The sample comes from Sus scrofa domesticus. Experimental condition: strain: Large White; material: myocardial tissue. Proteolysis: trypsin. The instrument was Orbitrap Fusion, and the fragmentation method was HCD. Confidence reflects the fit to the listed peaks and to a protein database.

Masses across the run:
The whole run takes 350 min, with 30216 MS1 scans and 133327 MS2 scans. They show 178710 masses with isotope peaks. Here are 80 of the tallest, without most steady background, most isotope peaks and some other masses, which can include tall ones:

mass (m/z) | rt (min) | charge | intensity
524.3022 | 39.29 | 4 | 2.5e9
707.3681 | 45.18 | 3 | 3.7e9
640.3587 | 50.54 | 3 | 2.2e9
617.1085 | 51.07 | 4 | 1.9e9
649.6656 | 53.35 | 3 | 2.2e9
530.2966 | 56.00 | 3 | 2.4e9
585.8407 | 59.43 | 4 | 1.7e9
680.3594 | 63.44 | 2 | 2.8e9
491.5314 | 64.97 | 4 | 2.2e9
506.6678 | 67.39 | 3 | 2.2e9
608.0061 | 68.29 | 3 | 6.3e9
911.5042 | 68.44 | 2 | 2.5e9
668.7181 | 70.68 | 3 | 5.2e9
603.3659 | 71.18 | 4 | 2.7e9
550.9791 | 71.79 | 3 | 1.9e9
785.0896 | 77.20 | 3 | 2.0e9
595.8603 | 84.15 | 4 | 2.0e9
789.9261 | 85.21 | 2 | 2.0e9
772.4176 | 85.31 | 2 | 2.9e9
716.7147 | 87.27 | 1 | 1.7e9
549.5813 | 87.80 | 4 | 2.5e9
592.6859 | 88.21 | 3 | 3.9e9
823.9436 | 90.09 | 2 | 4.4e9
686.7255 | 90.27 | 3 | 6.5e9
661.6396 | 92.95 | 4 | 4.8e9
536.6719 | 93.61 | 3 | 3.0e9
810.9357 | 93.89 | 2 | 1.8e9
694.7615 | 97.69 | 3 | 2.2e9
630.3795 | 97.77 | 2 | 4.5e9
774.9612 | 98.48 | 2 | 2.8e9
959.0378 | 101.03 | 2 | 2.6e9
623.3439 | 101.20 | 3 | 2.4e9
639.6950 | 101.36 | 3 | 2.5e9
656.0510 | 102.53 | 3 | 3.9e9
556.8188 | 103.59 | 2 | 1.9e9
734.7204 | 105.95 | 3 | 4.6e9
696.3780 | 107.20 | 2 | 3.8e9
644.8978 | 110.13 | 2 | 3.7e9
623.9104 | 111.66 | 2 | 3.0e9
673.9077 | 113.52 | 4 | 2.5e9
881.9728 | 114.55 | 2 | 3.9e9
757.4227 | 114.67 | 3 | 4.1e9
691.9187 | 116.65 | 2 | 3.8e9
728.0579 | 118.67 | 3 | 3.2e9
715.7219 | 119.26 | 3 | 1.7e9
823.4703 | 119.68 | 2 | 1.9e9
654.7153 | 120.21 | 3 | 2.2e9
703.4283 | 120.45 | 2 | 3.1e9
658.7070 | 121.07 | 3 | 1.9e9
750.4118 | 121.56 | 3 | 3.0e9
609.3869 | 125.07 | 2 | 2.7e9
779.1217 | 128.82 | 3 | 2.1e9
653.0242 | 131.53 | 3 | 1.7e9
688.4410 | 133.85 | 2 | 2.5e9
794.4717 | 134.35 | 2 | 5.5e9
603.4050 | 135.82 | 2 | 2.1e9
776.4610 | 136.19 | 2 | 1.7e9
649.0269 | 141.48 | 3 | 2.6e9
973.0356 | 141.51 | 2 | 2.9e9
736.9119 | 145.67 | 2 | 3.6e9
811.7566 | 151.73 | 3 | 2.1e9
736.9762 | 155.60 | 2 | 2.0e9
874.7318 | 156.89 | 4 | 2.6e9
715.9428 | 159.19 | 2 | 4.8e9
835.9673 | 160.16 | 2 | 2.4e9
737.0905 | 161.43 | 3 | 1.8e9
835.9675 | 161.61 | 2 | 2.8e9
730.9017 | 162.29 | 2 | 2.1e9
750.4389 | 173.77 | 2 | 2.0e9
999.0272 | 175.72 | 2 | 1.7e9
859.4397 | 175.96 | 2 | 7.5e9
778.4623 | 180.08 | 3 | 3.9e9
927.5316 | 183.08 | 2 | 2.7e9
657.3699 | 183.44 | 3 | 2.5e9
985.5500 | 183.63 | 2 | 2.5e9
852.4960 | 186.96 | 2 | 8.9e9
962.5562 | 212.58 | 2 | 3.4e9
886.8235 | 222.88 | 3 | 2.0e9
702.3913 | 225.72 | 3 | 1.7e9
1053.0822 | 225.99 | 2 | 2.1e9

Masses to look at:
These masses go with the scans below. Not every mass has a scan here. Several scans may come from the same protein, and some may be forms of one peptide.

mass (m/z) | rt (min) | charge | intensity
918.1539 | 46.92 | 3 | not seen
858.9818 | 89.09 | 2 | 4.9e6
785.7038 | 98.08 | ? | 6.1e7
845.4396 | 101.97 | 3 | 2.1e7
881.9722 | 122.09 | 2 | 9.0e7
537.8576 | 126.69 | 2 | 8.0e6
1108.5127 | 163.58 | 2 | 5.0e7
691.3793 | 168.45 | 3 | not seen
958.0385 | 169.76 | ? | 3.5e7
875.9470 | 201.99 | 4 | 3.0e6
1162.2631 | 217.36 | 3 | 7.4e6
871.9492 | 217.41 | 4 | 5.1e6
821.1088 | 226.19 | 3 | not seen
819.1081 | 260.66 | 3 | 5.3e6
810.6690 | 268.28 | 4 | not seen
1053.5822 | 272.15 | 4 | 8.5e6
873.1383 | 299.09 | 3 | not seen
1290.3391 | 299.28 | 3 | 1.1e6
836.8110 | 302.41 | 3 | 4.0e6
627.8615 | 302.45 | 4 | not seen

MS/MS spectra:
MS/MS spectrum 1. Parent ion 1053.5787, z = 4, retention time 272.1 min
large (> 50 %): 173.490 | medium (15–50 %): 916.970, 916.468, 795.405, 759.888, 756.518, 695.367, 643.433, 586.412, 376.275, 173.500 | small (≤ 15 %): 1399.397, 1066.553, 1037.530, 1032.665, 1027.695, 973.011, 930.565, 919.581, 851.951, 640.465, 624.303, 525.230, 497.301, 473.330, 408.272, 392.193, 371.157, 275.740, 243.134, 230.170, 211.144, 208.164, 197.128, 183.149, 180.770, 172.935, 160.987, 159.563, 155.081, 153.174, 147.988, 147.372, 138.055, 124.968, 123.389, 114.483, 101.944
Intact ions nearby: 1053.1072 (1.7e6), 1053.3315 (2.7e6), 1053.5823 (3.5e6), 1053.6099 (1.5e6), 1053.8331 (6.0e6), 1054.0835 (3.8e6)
ID: (tmt)-K(tmt)LDDQSEDEALELEGPLITPGPGTDVLYIGPLK(tmt) at M+1
Assignment confidence: 90%
From: FERM domain containing kindlin 2 (FERMT2, A0A8D0MDH7)
Matched peaks: 376.28 y(1) | 586.41 y(3) | 643.43 y(4) | 756.52 y(5) | 919.58 y(6) | 1032.67 y(7) | 408.27 b(3) 2+ | 930.57 b(4) | 695.37 b(8) 2+ | 759.89 b(9) 2+ | 795.41 b(10) 2+ | 851.95 b(11) 2+ | 916.47 b(12) 2+ | 973.01 b(13) 2+ | 1037.53 b(14) 2+ | 155.08 internal-GP | 183.15 internal-PL-CO | 211.14 internal-PL | 243.13 internal-LE | 371.16 internal-PGTD | 525.23 internal-PGPGTD | 230.17 whole tag | 916.97 b(12) 2+ M+1

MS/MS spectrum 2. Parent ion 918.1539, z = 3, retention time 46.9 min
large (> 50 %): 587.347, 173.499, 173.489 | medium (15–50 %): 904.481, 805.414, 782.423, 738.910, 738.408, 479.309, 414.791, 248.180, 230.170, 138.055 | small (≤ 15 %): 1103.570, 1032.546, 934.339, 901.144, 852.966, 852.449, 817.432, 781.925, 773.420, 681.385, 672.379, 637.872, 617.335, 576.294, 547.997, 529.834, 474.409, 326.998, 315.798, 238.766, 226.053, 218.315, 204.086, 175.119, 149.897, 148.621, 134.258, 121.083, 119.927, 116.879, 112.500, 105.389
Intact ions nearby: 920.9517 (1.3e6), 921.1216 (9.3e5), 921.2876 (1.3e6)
ID: (tmt)-K(tmt)GALETDTSNSSAQVSTVGQASR
Assignment confidence: 99%
From: Trinucleotide repeat containing adaptor 6B (TNRC6B, A0A8D1XIG2)
Matched peaks: 175.12 y(1) | 617.34 y(6) | 805.41 y(8) | 904.48 y(9) | 1032.55 y(10) | 1103.57 y(11) | 414.79 b(4) 2+ | 479.31 b(5) 2+ | 529.83 b(6) 2+ | 587.35 b(7) 2+ | 637.87 b(8) 2+ | 681.39 b(9) 2+ | 738.41 b(10) 2+ | 781.93 b(11) 2+ | 672.38 b(9)-H2O 2+ | 852.45 b(13)-NH3 2+ | 230.17 whole tag | 738.91 b(10) 2+ M+1 | 782.42 b(11) 2+ M+1

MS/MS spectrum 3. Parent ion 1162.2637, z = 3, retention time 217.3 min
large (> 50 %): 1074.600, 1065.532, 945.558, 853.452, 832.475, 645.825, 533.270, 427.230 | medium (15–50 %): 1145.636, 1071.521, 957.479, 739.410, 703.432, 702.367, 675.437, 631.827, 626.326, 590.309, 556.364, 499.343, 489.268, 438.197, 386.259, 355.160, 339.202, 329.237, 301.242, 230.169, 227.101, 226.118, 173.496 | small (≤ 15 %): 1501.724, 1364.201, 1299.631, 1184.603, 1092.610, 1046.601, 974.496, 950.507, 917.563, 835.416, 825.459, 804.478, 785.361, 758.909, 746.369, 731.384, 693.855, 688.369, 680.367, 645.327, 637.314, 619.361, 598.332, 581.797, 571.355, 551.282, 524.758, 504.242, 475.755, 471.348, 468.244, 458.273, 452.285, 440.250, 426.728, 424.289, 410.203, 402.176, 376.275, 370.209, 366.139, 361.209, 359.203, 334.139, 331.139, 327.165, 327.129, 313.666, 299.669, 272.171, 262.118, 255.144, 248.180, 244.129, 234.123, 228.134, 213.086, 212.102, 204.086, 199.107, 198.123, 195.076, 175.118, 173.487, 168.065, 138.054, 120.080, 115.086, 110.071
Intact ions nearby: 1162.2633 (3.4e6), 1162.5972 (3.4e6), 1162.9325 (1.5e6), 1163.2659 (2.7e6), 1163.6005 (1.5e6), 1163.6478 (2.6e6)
ID: (tmt)-MQHLNPDPQLIPEQITTDINPEC(cam)LVSPR
Assignment confidence: 99%
From: FERM domain containing kindlin 2 (FERMT2, A0A8D0MDH7)
Matched peaks: 175.12 y(1) | 272.17 y(2) | 359.20 y(3) | 458.27 y(4) | 571.36 y(5) | 731.38 y(6) | 957.48 y(8) | 1071.52 y(9) | 1184.60 y(10) | 1299.63 y(11) | 1501.72 y(13) | 361.21 b(1) | 489.27 b(2) | 626.33 b(3) | 313.67 b(3) 2+ | 739.41 b(4) | 370.21 b(4) 2+ | 853.45 b(5) | 427.23 b(5) 2+ | 950.51 b(6) | 475.76 b(6) 2+ | 1065.53 b(7) | 533.27 b(7) 2+ | 581.80 b(8) 2+ | 645.83 b(9) 2+ | 702.37 b(10) 2+ | 758.91 b(11) 2+ | 255.14 y(2)-NH3 | 524.76 b(7)-NH3 2+ | 637.31 b(9)-NH3 2+ | 693.86 b(10)-NH3 2+ | 598.33 a(3) | 825.46 a(5) | 198.12 internal-PQ-CO | 199.11 internal-PE-CO | 212.10 internal-NP | 213.09 internal-PD | 226.12 internal-PQ | 227.10 internal-PE | 228.13 internal-LN | 327.13 internal-NPD | 339.20 internal-PQL | 355.16 internal-PEQ | 438.20 internal-PDPQ | 452.29 internal-PQLI | 468.24 internal-IPEQ | 551.28 internal-PDPQL | 110.07 immonium H | 230.17 whole tag

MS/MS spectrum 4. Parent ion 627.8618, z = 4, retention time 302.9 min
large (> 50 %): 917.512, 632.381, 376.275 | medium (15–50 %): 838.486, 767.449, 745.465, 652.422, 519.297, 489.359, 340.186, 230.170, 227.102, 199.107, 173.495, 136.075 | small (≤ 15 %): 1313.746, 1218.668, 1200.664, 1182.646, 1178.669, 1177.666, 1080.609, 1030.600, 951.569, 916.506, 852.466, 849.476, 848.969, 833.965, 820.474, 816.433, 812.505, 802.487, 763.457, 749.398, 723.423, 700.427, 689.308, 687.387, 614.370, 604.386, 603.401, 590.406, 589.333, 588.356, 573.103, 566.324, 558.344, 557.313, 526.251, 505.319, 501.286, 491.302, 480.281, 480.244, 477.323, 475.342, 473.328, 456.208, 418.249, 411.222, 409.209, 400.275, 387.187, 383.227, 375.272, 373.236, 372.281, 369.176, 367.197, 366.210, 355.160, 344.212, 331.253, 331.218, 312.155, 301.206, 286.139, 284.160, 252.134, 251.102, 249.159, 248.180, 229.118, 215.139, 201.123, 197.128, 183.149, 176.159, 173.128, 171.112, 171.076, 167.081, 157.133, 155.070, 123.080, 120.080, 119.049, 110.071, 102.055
ID: (tmt)-TSTILGDITSIPELADYIK(tmt)
Assignment confidence: 99%
From: FERM domain containing kindlin 2 (FERMT2, A0A8D0MDH7)
Matched peaks: 376.28 y(1) | 489.36 y(2) | 652.42 y(3) | 767.45 y(4) | 838.49 y(5) | 951.57 y(6) | 1080.61 y(7) | 1177.67 y(8) | 589.33 y(8) 2+ | 331.22 b(1) | 418.25 b(2) | 519.30 b(3) | 632.38 b(4) | 745.47 b(5) | 802.49 b(6) | 917.51 b(7) | 1030.60 b(8) | 1218.67 b(10) | 820.47 y(5)-H2O | 501.29 b(3)-H2O | 614.37 b(4)-H2O | 1200.66 b(10)-H2O | 1313.75 b(11)-H2O | 491.30 a(3) | 604.39 a(4) | 171.11 internal-LG | 173.13 internal-SI-CO | 197.13 internal-TI-H2O | 199.11 internal-PE-CO | 201.12 internal-SI | 215.14 internal-TI | 227.10 internal-PE | 229.12 internal-DI | 286.14 internal-LGD | 340.19 internal-IPE | 387.19 internal-GDIT | 411.22 internal-PELA | 526.25 internal-PELAD | 689.31 internal-PELADY | 102.06 immonium E | 136.08 immonium Y | 230.17 whole tag | 1178.67 y(8) M+1

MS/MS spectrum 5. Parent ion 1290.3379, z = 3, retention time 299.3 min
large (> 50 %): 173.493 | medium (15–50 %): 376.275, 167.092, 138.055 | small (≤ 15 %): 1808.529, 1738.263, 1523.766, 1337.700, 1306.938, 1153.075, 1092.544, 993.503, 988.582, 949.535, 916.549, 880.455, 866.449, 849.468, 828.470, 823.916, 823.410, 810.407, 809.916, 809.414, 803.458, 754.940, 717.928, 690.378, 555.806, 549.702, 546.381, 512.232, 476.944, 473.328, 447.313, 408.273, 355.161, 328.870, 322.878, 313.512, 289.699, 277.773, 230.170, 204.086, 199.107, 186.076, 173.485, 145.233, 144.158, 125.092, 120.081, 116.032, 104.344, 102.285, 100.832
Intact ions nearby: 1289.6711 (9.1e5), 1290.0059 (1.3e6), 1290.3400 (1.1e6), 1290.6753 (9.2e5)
ID: unknown

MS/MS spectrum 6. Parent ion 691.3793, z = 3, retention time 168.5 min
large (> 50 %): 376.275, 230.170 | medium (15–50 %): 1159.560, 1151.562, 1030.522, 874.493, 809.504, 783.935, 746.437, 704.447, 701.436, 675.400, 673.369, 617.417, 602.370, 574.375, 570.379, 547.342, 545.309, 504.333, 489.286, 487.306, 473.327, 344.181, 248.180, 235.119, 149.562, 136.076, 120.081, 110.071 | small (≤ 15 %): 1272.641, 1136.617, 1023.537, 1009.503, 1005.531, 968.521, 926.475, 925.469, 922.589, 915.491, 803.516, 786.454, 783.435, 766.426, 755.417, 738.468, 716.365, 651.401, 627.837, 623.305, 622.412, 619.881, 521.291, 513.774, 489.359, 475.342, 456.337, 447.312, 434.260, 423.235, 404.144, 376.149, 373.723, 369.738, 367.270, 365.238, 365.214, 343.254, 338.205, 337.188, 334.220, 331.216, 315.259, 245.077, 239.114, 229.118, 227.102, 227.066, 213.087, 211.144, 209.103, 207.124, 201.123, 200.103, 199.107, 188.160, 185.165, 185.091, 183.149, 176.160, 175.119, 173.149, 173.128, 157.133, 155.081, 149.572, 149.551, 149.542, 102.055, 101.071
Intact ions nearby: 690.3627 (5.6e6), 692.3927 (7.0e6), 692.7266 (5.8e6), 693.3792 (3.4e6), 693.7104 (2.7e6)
ID: (tmt)-FGIQAQMVTTDFQK(tmt)
Assignment confidence: 99%
From: Proteasome subunit beta (PSMB3, A0A4X1UGB1)
Matched peaks: 376.28 y(1) | 504.33 y(2) | 651.40 y(3) | 766.43 y(4) | 968.52 y(6) | 434.26 b(2) | 547.34 b(3) | 675.40 b(4) | 746.44 b(5) | 874.49 b(6) | 1005.53 b(7) | 487.31 y(2)-NH3 | 101.07 immonium Q | 120.08 immonium F | 230.17 whole tag

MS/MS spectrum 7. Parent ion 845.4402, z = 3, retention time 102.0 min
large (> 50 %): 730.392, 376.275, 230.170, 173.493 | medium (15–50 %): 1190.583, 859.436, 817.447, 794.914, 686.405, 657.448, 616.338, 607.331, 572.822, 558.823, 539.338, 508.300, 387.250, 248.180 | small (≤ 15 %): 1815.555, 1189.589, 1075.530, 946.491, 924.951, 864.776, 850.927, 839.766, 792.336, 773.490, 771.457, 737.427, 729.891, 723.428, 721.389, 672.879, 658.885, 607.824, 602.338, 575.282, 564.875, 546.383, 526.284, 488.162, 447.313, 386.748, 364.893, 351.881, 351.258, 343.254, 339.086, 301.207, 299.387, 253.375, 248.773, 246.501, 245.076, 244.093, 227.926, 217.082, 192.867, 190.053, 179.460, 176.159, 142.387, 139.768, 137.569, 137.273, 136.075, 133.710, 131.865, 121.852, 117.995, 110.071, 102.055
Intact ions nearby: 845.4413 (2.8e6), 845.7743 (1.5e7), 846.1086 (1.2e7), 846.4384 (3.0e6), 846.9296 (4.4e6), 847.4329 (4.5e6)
ID: (tmt)-AK(tmt)DQNESLDEEMFYK(tmt)
Assignment confidence: 99%
From: FERM domain containing kindlin 2 (FERMT2, A0A8D0MDH7)
Matched peaks: 376.28 y(1) | 539.34 y(2) | 686.41 y(3) | 817.45 y(4) | 946.49 y(5) | 1075.53 y(6) | 301.21 b(1) | 773.49 b(3) | 387.25 b(3) 2+ | 508.30 b(5) 2+ | 572.82 b(6) 2+ | 616.34 b(7) 2+ | 672.88 b(8) 2+ | 730.39 b(9) 2+ | 794.91 b(10) 2+ | 859.44 b(11) 2+ | 924.95 b(12) 2+ | 607.33 b(7)-H2O 2+ | 607.82 b(7)-NH3 2+ | 721.39 b(9)-H2O 2+ | 850.93 b(11)-NH3 2+ | 839.77 p-NH3 3+ | 217.08 internal-ES | 244.09 internal-DQ | 245.08 internal-DE | 102.06 immonium E | 136.08 immonium Y | 230.17 whole tag

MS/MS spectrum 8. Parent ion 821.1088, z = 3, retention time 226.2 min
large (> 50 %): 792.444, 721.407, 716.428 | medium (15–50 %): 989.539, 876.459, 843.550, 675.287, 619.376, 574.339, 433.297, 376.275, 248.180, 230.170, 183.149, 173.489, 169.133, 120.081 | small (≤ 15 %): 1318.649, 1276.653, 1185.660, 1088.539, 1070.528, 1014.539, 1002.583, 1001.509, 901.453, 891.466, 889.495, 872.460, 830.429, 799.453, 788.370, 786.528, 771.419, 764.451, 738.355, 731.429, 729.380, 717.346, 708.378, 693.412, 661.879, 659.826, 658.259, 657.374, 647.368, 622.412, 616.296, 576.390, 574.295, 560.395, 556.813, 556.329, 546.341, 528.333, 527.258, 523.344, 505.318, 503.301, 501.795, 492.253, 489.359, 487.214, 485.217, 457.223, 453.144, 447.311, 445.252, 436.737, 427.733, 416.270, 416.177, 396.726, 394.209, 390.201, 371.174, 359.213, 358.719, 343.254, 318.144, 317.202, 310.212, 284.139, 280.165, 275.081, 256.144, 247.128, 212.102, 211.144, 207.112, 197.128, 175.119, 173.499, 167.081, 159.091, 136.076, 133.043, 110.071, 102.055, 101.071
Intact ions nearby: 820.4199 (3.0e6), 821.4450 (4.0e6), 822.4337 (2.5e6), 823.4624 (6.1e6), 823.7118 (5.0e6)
ID: (tmt)-SVSAFAPIC(cam)NPVLC(cam)PWGK(tmt)
Assignment confidence: 99%
From: S-formylglutathione hydrolase (ESD, Q9GJT2)
Matched peaks: 376.28 y(1) | 433.30 y(2) | 619.38 y(3) | 716.43 y(4) | 358.72 y(4) 2+ | 876.46 y(5) | 989.54 y(6) | 1185.66 y(8) | 317.20 b(1) | 416.27 b(2) | 503.30 b(3) | 574.34 b(4) | 721.41 b(5) | 792.44 b(6) | 889.50 b(7) | 1002.58 b(8) | 1276.65 b(10) | 556.33 b(4)-H2O | 546.34 a(4) | 693.41 a(5) | 764.45 a(6) | 169.13 internal-PV-CO | 183.15 internal-PI-CO | 197.13 internal-PV | 211.14 internal-PI | 212.10 internal-NP | 256.14 internal-PW-CO | 275.08 internal-C(cam)N | 284.14 internal-PW | 310.21 internal-PVL | 371.17 internal-PIC(cam) | 485.22 internal-PIC(cam)N | 120.08 immonium F | 133.04 immonium C(cam) | 159.09 immonium W | 230.17 whole tag

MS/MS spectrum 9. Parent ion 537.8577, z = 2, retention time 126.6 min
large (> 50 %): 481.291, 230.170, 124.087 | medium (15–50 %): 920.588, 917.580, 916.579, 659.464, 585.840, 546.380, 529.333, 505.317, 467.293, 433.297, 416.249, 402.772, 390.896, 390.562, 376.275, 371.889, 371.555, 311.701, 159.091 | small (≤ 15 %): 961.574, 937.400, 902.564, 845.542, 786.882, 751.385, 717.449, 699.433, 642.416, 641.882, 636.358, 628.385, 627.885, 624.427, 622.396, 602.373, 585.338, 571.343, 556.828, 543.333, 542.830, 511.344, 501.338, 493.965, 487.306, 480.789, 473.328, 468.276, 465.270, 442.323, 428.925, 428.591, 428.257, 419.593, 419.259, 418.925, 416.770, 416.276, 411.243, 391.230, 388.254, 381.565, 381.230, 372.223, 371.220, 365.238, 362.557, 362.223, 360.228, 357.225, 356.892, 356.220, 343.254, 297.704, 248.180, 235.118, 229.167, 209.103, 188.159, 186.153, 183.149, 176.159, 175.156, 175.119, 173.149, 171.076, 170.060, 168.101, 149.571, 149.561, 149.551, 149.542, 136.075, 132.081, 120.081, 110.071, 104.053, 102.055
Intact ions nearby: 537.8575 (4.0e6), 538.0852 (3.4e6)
ID: (ac)-FLILIGK(tmt)
Assignment confidence: 90%
From: Tetraspanin 13 (A0A8D1S7Z8)
Matched peaks: 376.28 y(1) | 433.30 y(2) | 546.38 y(3) | 659.46 y(4) | 416.25 b(3) | 529.33 b(4) | 642.42 b(5) | 699.43 b(6) | 416.28 y(2)-NH3 | 388.25 a(3) | 501.34 a(4) | 120.08 immonium F | 230.17 whole tag

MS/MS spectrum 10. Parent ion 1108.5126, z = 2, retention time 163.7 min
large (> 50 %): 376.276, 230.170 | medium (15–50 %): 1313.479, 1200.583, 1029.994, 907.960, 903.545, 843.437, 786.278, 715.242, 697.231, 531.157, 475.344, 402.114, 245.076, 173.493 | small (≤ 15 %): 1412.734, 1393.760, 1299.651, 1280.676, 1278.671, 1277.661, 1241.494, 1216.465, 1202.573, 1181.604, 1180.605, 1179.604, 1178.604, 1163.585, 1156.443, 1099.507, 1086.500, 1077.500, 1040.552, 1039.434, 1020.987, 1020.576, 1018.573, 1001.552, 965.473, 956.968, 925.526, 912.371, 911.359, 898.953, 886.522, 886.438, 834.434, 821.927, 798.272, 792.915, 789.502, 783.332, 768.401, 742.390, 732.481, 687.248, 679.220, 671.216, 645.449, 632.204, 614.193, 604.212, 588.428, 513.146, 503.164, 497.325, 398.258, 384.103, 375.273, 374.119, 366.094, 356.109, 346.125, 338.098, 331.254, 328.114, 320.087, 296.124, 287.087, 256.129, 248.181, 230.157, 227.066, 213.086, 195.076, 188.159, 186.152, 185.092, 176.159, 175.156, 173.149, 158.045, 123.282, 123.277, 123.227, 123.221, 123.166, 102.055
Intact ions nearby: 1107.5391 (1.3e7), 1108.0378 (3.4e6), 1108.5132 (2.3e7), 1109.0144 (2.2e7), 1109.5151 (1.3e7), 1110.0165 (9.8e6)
ID: (ac)-DEWGYRC(cam)RFHEDFK(tmt)
Assignment confidence: 60%
Other contenders: another sequence or form, probability 40%
From: P2Y purinoceptor 2 (A0A8D1S892), if the peptide is right
Matched peaks: 376.28 y(1) | 965.47 y(12) 2+ | 1029.99 y(13) 2+ | 158.05 b(1) | 287.09 b(2) | 1020.99 y(13)-H2O 2+ | 912.37 b(13)-NH3 2+ | 1099.51 p-H2O 2+ | 102.06 immonium E | 230.17 whole tag

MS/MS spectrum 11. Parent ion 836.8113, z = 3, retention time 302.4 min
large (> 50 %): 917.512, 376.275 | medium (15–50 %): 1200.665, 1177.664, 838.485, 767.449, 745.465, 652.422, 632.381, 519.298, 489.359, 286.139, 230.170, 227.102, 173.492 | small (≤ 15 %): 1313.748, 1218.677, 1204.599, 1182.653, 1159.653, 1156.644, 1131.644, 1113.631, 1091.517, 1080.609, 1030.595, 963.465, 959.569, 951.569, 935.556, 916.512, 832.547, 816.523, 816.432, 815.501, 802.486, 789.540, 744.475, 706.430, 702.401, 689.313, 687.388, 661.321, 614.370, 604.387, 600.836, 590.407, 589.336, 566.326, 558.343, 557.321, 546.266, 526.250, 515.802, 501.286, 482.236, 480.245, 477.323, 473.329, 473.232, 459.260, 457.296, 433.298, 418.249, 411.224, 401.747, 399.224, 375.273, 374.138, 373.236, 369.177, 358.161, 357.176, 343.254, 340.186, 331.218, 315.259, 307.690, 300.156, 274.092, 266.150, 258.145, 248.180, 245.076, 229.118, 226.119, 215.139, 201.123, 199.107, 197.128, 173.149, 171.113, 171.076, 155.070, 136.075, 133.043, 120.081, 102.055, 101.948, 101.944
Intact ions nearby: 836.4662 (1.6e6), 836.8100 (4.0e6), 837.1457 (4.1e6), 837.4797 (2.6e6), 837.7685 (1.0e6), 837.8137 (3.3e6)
The same neutral mass as scan 4, in a different charge state and at about the same time. The peaks in common include that scan's y(2), y(3), y(4), y(5), y(6), y(7), y(8) and y(8) 2+.
ID: (tmt)-TSTILGDITSIPELADYIK(tmt)
Assignment confidence: 99%
From: FERM domain containing kindlin 2 (FERMT2, A0A8D0MDH7)
Matched peaks: 376.28 y(1) | 489.36 y(2) | 652.42 y(3) | 767.45 y(4) | 838.49 y(5) | 951.57 y(6) | 1080.61 y(7) | 1177.66 y(8) | 589.34 y(8) 2+ | 331.22 b(1) | 418.25 b(2) | 519.30 b(3) | 632.38 b(4) | 745.47 b(5) | 802.49 b(6) | 917.51 b(7) | 1030.60 b(8) | 1131.64 b(9) | 1218.68 b(10) | 1159.65 y(8)-H2O | 501.29 b(3)-H2O | 614.37 b(4)-H2O | 1113.63 b(9)-H2O | 1200.67 b(10)-H2O | 1313.75 b(11)-H2O | 604.39 a(4) | 171.11 internal-LG | 197.13 internal-TI-H2O | 199.11 internal-PE-CO | 201.12 internal-SI | 215.14 internal-TI | 227.10 internal-PE | 229.12 internal-DI | 286.14 internal-LGD | 300.16 internal-LAD | 340.19 internal-IPE | 399.22 internal-ILGD | 411.22 internal-PELA | 526.25 internal-PELAD | 689.31 internal-PELADY | 102.06 immonium E | 136.08 immonium Y | 230.17 whole tag

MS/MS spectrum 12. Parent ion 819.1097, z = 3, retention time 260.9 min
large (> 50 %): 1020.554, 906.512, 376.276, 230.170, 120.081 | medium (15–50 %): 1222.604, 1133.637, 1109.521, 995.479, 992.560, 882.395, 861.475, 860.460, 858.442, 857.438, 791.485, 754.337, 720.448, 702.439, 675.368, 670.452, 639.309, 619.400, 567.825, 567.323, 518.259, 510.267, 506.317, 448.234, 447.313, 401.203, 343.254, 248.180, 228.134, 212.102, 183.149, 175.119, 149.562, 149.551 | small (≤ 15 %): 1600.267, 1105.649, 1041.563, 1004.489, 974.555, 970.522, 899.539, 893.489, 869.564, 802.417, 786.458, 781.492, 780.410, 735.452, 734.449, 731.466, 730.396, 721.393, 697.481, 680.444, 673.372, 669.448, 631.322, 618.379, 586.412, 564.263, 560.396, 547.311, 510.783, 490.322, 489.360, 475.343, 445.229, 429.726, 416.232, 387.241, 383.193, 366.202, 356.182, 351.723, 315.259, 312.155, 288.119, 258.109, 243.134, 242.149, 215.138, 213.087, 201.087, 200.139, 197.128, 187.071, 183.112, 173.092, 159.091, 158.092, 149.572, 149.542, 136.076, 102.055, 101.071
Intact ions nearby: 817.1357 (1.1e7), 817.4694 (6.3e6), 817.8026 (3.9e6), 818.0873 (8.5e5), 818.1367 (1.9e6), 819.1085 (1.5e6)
ID: no confident match
Several fragments fit a peptide of similar m/z: (tmt)-IYLTADNLVLNLQDESFTR, 3+, precursor 818.77. Ions: 175.12 y(1) | 506.32 b(2) | 510.27 y(4) | 619.40 b(3) | 639.31 y(5) | 720.45 b(4) | 754.34 y(6) | 791.49 b(5) | 882.40 y(7) | 906.51 b(6) | 995.48 y(8) | 1020.55 b(7) | 1109.52 y(9) | 1133.64 b(8) | 1222.60 y(10)

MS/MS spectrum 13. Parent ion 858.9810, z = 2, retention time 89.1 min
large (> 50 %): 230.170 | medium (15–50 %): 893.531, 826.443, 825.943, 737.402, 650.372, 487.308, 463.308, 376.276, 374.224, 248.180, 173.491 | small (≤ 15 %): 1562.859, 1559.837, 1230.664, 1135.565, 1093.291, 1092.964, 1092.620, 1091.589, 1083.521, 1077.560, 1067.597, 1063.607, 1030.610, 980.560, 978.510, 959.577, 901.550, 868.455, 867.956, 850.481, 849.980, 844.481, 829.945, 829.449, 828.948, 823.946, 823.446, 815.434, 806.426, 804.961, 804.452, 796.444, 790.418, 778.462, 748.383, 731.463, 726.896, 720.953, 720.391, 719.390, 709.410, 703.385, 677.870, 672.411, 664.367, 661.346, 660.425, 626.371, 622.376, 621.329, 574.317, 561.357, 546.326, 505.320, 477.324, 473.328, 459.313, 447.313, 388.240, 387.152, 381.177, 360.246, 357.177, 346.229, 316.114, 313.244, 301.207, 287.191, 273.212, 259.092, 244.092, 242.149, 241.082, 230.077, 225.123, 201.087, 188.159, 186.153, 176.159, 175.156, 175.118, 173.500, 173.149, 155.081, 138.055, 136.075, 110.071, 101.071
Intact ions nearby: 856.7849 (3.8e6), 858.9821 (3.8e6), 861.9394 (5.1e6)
ID: (tmt)-GSIYSSPGLYSK(tmt)
Assignment confidence: 99%
From: FERM domain containing kindlin 2 (FERMT2, A0A8D0MDH7)
Matched peaks: 376.28 y(1) | 463.31 y(2) | 626.37 y(3) | 893.53 y(6) | 980.56 y(7) | 1067.60 y(8) | 1230.66 y(9) | 287.19 b(1) | 374.22 b(2) | 487.31 b(3) | 650.37 b(4) | 737.40 b(5) | 978.51 b(8) | 1091.59 b(9) | 778.46 y(5)-H2O | 719.39 b(5)-H2O | 806.43 b(6)-H2O | 346.23 a(2) | 459.31 a(3) | 622.38 a(4) | 709.41 a(5) | 849.98 p-H2O 2+ | 136.08 immonium Y | 230.17 whole tag | 850.48 p-H2O 2+ M+1

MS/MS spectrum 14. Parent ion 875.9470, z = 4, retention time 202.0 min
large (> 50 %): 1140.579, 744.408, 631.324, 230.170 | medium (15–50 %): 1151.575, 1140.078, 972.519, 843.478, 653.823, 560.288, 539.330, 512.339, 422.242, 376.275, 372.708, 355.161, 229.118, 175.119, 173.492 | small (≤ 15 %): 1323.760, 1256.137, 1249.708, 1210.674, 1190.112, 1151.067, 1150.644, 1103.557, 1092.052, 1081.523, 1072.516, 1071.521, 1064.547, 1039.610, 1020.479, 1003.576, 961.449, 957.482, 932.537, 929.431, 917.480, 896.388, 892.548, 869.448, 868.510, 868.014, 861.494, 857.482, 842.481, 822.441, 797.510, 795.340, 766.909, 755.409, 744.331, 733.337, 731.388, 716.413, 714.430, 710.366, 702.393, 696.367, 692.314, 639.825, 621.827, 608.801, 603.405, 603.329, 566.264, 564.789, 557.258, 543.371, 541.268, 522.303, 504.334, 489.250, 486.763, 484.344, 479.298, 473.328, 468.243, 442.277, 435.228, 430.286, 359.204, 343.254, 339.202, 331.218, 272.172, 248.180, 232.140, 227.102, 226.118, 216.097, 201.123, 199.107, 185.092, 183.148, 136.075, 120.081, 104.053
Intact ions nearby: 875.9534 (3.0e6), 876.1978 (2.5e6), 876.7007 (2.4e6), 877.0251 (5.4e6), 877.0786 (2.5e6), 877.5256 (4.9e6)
Relative to scan 3, this peptide measures about 15.99 Da heavier. The peaks in common include scan 3's y(1), y(2), y(3), y(6), y(8) and y(9). Moved by the same mass, divided by the ion's charge: scan 3's b(4) to 755.41, b(5) to 869.45, b(5) 2+ to 435.23, b(7) to 1081.52, b(7) 2+ to 541.27.
ID: (tmt)-M(ox)QHLNPDPQLIPEQITTDINPEC(cam)LVSPR
Assignment confidence: 90%
From: FERM domain containing kindlin 2 (FERMT2, A0A8D0MDH7)
Matched peaks: 175.12 y(1) | 272.17 y(2) | 359.20 y(3) | 731.39 y(6) | 957.48 y(8) | 1071.52 y(9) | 755.41 b(4) | 869.45 b(5) | 435.23 b(5) 2+ | 1081.52 b(7) | 541.27 b(7) 2+ | 653.82 b(9) 2+ | 710.37 b(10) 2+ | 766.91 b(11) 2+ | 104.05 immonium M | 230.17 whole tag | 1072.52 y(9) M+1

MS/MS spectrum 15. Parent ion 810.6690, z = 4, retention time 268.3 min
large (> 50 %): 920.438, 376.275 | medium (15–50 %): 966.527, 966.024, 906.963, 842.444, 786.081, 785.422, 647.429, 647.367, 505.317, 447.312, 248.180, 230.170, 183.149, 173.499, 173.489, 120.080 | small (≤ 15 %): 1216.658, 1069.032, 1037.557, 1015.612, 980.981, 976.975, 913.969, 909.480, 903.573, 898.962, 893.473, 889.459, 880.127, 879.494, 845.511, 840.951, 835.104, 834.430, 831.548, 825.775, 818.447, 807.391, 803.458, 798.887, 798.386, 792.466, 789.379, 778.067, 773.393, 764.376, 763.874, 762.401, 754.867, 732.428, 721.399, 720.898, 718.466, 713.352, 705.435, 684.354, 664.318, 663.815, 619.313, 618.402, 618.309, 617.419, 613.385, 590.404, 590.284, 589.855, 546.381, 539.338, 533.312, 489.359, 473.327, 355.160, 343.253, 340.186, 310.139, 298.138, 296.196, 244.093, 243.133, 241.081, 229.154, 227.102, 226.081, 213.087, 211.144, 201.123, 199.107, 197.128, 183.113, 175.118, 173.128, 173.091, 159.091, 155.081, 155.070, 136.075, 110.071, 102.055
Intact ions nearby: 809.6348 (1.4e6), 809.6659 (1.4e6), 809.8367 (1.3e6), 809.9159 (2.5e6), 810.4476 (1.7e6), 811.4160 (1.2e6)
ID: unassigned

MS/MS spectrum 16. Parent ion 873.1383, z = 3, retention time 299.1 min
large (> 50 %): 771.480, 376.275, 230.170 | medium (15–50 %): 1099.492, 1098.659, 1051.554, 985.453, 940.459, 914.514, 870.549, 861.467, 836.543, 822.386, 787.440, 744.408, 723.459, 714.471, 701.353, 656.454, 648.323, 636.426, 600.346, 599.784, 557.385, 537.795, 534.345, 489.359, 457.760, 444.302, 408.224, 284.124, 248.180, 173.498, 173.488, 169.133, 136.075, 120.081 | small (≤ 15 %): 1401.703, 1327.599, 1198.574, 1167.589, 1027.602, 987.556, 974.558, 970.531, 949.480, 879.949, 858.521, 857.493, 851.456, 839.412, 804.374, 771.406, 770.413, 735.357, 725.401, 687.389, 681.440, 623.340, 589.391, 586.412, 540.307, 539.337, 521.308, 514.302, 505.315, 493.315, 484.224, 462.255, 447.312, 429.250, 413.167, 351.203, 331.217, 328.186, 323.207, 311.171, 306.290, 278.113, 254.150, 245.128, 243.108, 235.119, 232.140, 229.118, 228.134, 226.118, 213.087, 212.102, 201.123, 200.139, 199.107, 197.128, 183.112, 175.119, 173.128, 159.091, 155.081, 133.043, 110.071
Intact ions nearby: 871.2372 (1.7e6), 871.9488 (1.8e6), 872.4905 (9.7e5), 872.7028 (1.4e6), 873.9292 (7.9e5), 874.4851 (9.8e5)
ID: (tmt)-TMADSSYNVEVQNILSFLK(tmt)
Assignment confidence: 99%
From: FERM domain containing kindlin 2 (FERMT2, A0A8D0MDH7)
Matched peaks: 376.28 y(1) | 489.36 y(2) | 636.43 y(3) | 723.46 y(4) | 836.54 y(5) | 331.22 b(1) | 462.26 b(2) | 648.32 b(4) | 735.36 b(5) | 822.39 b(6) | 985.45 b(7) | 1099.49 b(8) | 1327.60 b(10) | 804.37 b(6)-H2O | 328.19 internal-VEV | 120.08 immonium F | 136.08 immonium Y | 230.17 whole tag

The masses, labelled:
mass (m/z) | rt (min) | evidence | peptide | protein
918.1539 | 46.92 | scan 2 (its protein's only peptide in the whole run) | (tmt)-K(tmt)GALETDTSNSSAQVSTVGQASR | TNRC6B (rests on one peptide)
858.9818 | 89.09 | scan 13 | (tmt)-GSIYSSPGLYSK(tmt) | FERMT2
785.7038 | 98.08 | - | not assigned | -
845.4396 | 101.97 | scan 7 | (tmt)-AK(tmt)DQNESLDEEMFYK(tmt) | FERMT2
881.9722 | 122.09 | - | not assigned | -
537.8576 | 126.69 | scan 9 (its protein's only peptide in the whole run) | (ac)-FLILIGK(tmt) | Tetraspanin 13 (A0A8D1S7Z8) (rests on one peptide)
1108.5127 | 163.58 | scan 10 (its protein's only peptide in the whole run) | (ac)-DEWGYRC(cam)RFHEDFK(tmt) (uncertain) | P2Y purinoceptor 2 (A0A8D1S892), if the peptide is right (rests on one peptide)
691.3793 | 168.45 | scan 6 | (tmt)-FGIQAQMVTTDFQK(tmt) | PSMB3
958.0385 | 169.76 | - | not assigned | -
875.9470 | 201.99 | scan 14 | (tmt)-M(ox)QHLNPDPQLIPEQITTDINPEC(cam)LVSPR | FERMT2
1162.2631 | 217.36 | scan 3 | (tmt)-MQHLNPDPQLIPEQITTDINPEC(cam)LVSPR | FERMT2
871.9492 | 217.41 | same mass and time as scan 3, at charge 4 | (tmt)-MQHLNPDPQLIPEQITTDINPEC(cam)LVSPR | FERMT2
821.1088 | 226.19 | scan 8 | (tmt)-SVSAFAPIC(cam)NPVLC(cam)PWGK(tmt) | ESD
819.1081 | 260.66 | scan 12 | not assigned | -
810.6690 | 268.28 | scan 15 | not assigned | -
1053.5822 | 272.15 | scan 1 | (tmt)-K(tmt)LDDQSEDEALELEGPLITPGPGTDVLYIGPLK(tmt) at M+1 | FERMT2
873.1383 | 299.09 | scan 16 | (tmt)-TMADSSYNVEVQNILSFLK(tmt) | FERMT2
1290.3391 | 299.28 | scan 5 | not assigned | -
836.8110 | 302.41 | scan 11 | (tmt)-TSTILGDITSIPELADYIK(tmt) | FERMT2
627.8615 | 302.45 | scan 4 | (tmt)-TSTILGDITSIPELADYIK(tmt) | FERMT2

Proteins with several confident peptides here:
- Scans 1, 3, 4, 7, 11, 13, 14 and 16: 6 peptides of FERM domain containing kindlin 2 (FERMT2, A0A8D0MDH7). These scans cover residues 243-287, 462-480, 579-625 and 775-789 of its 795 residues.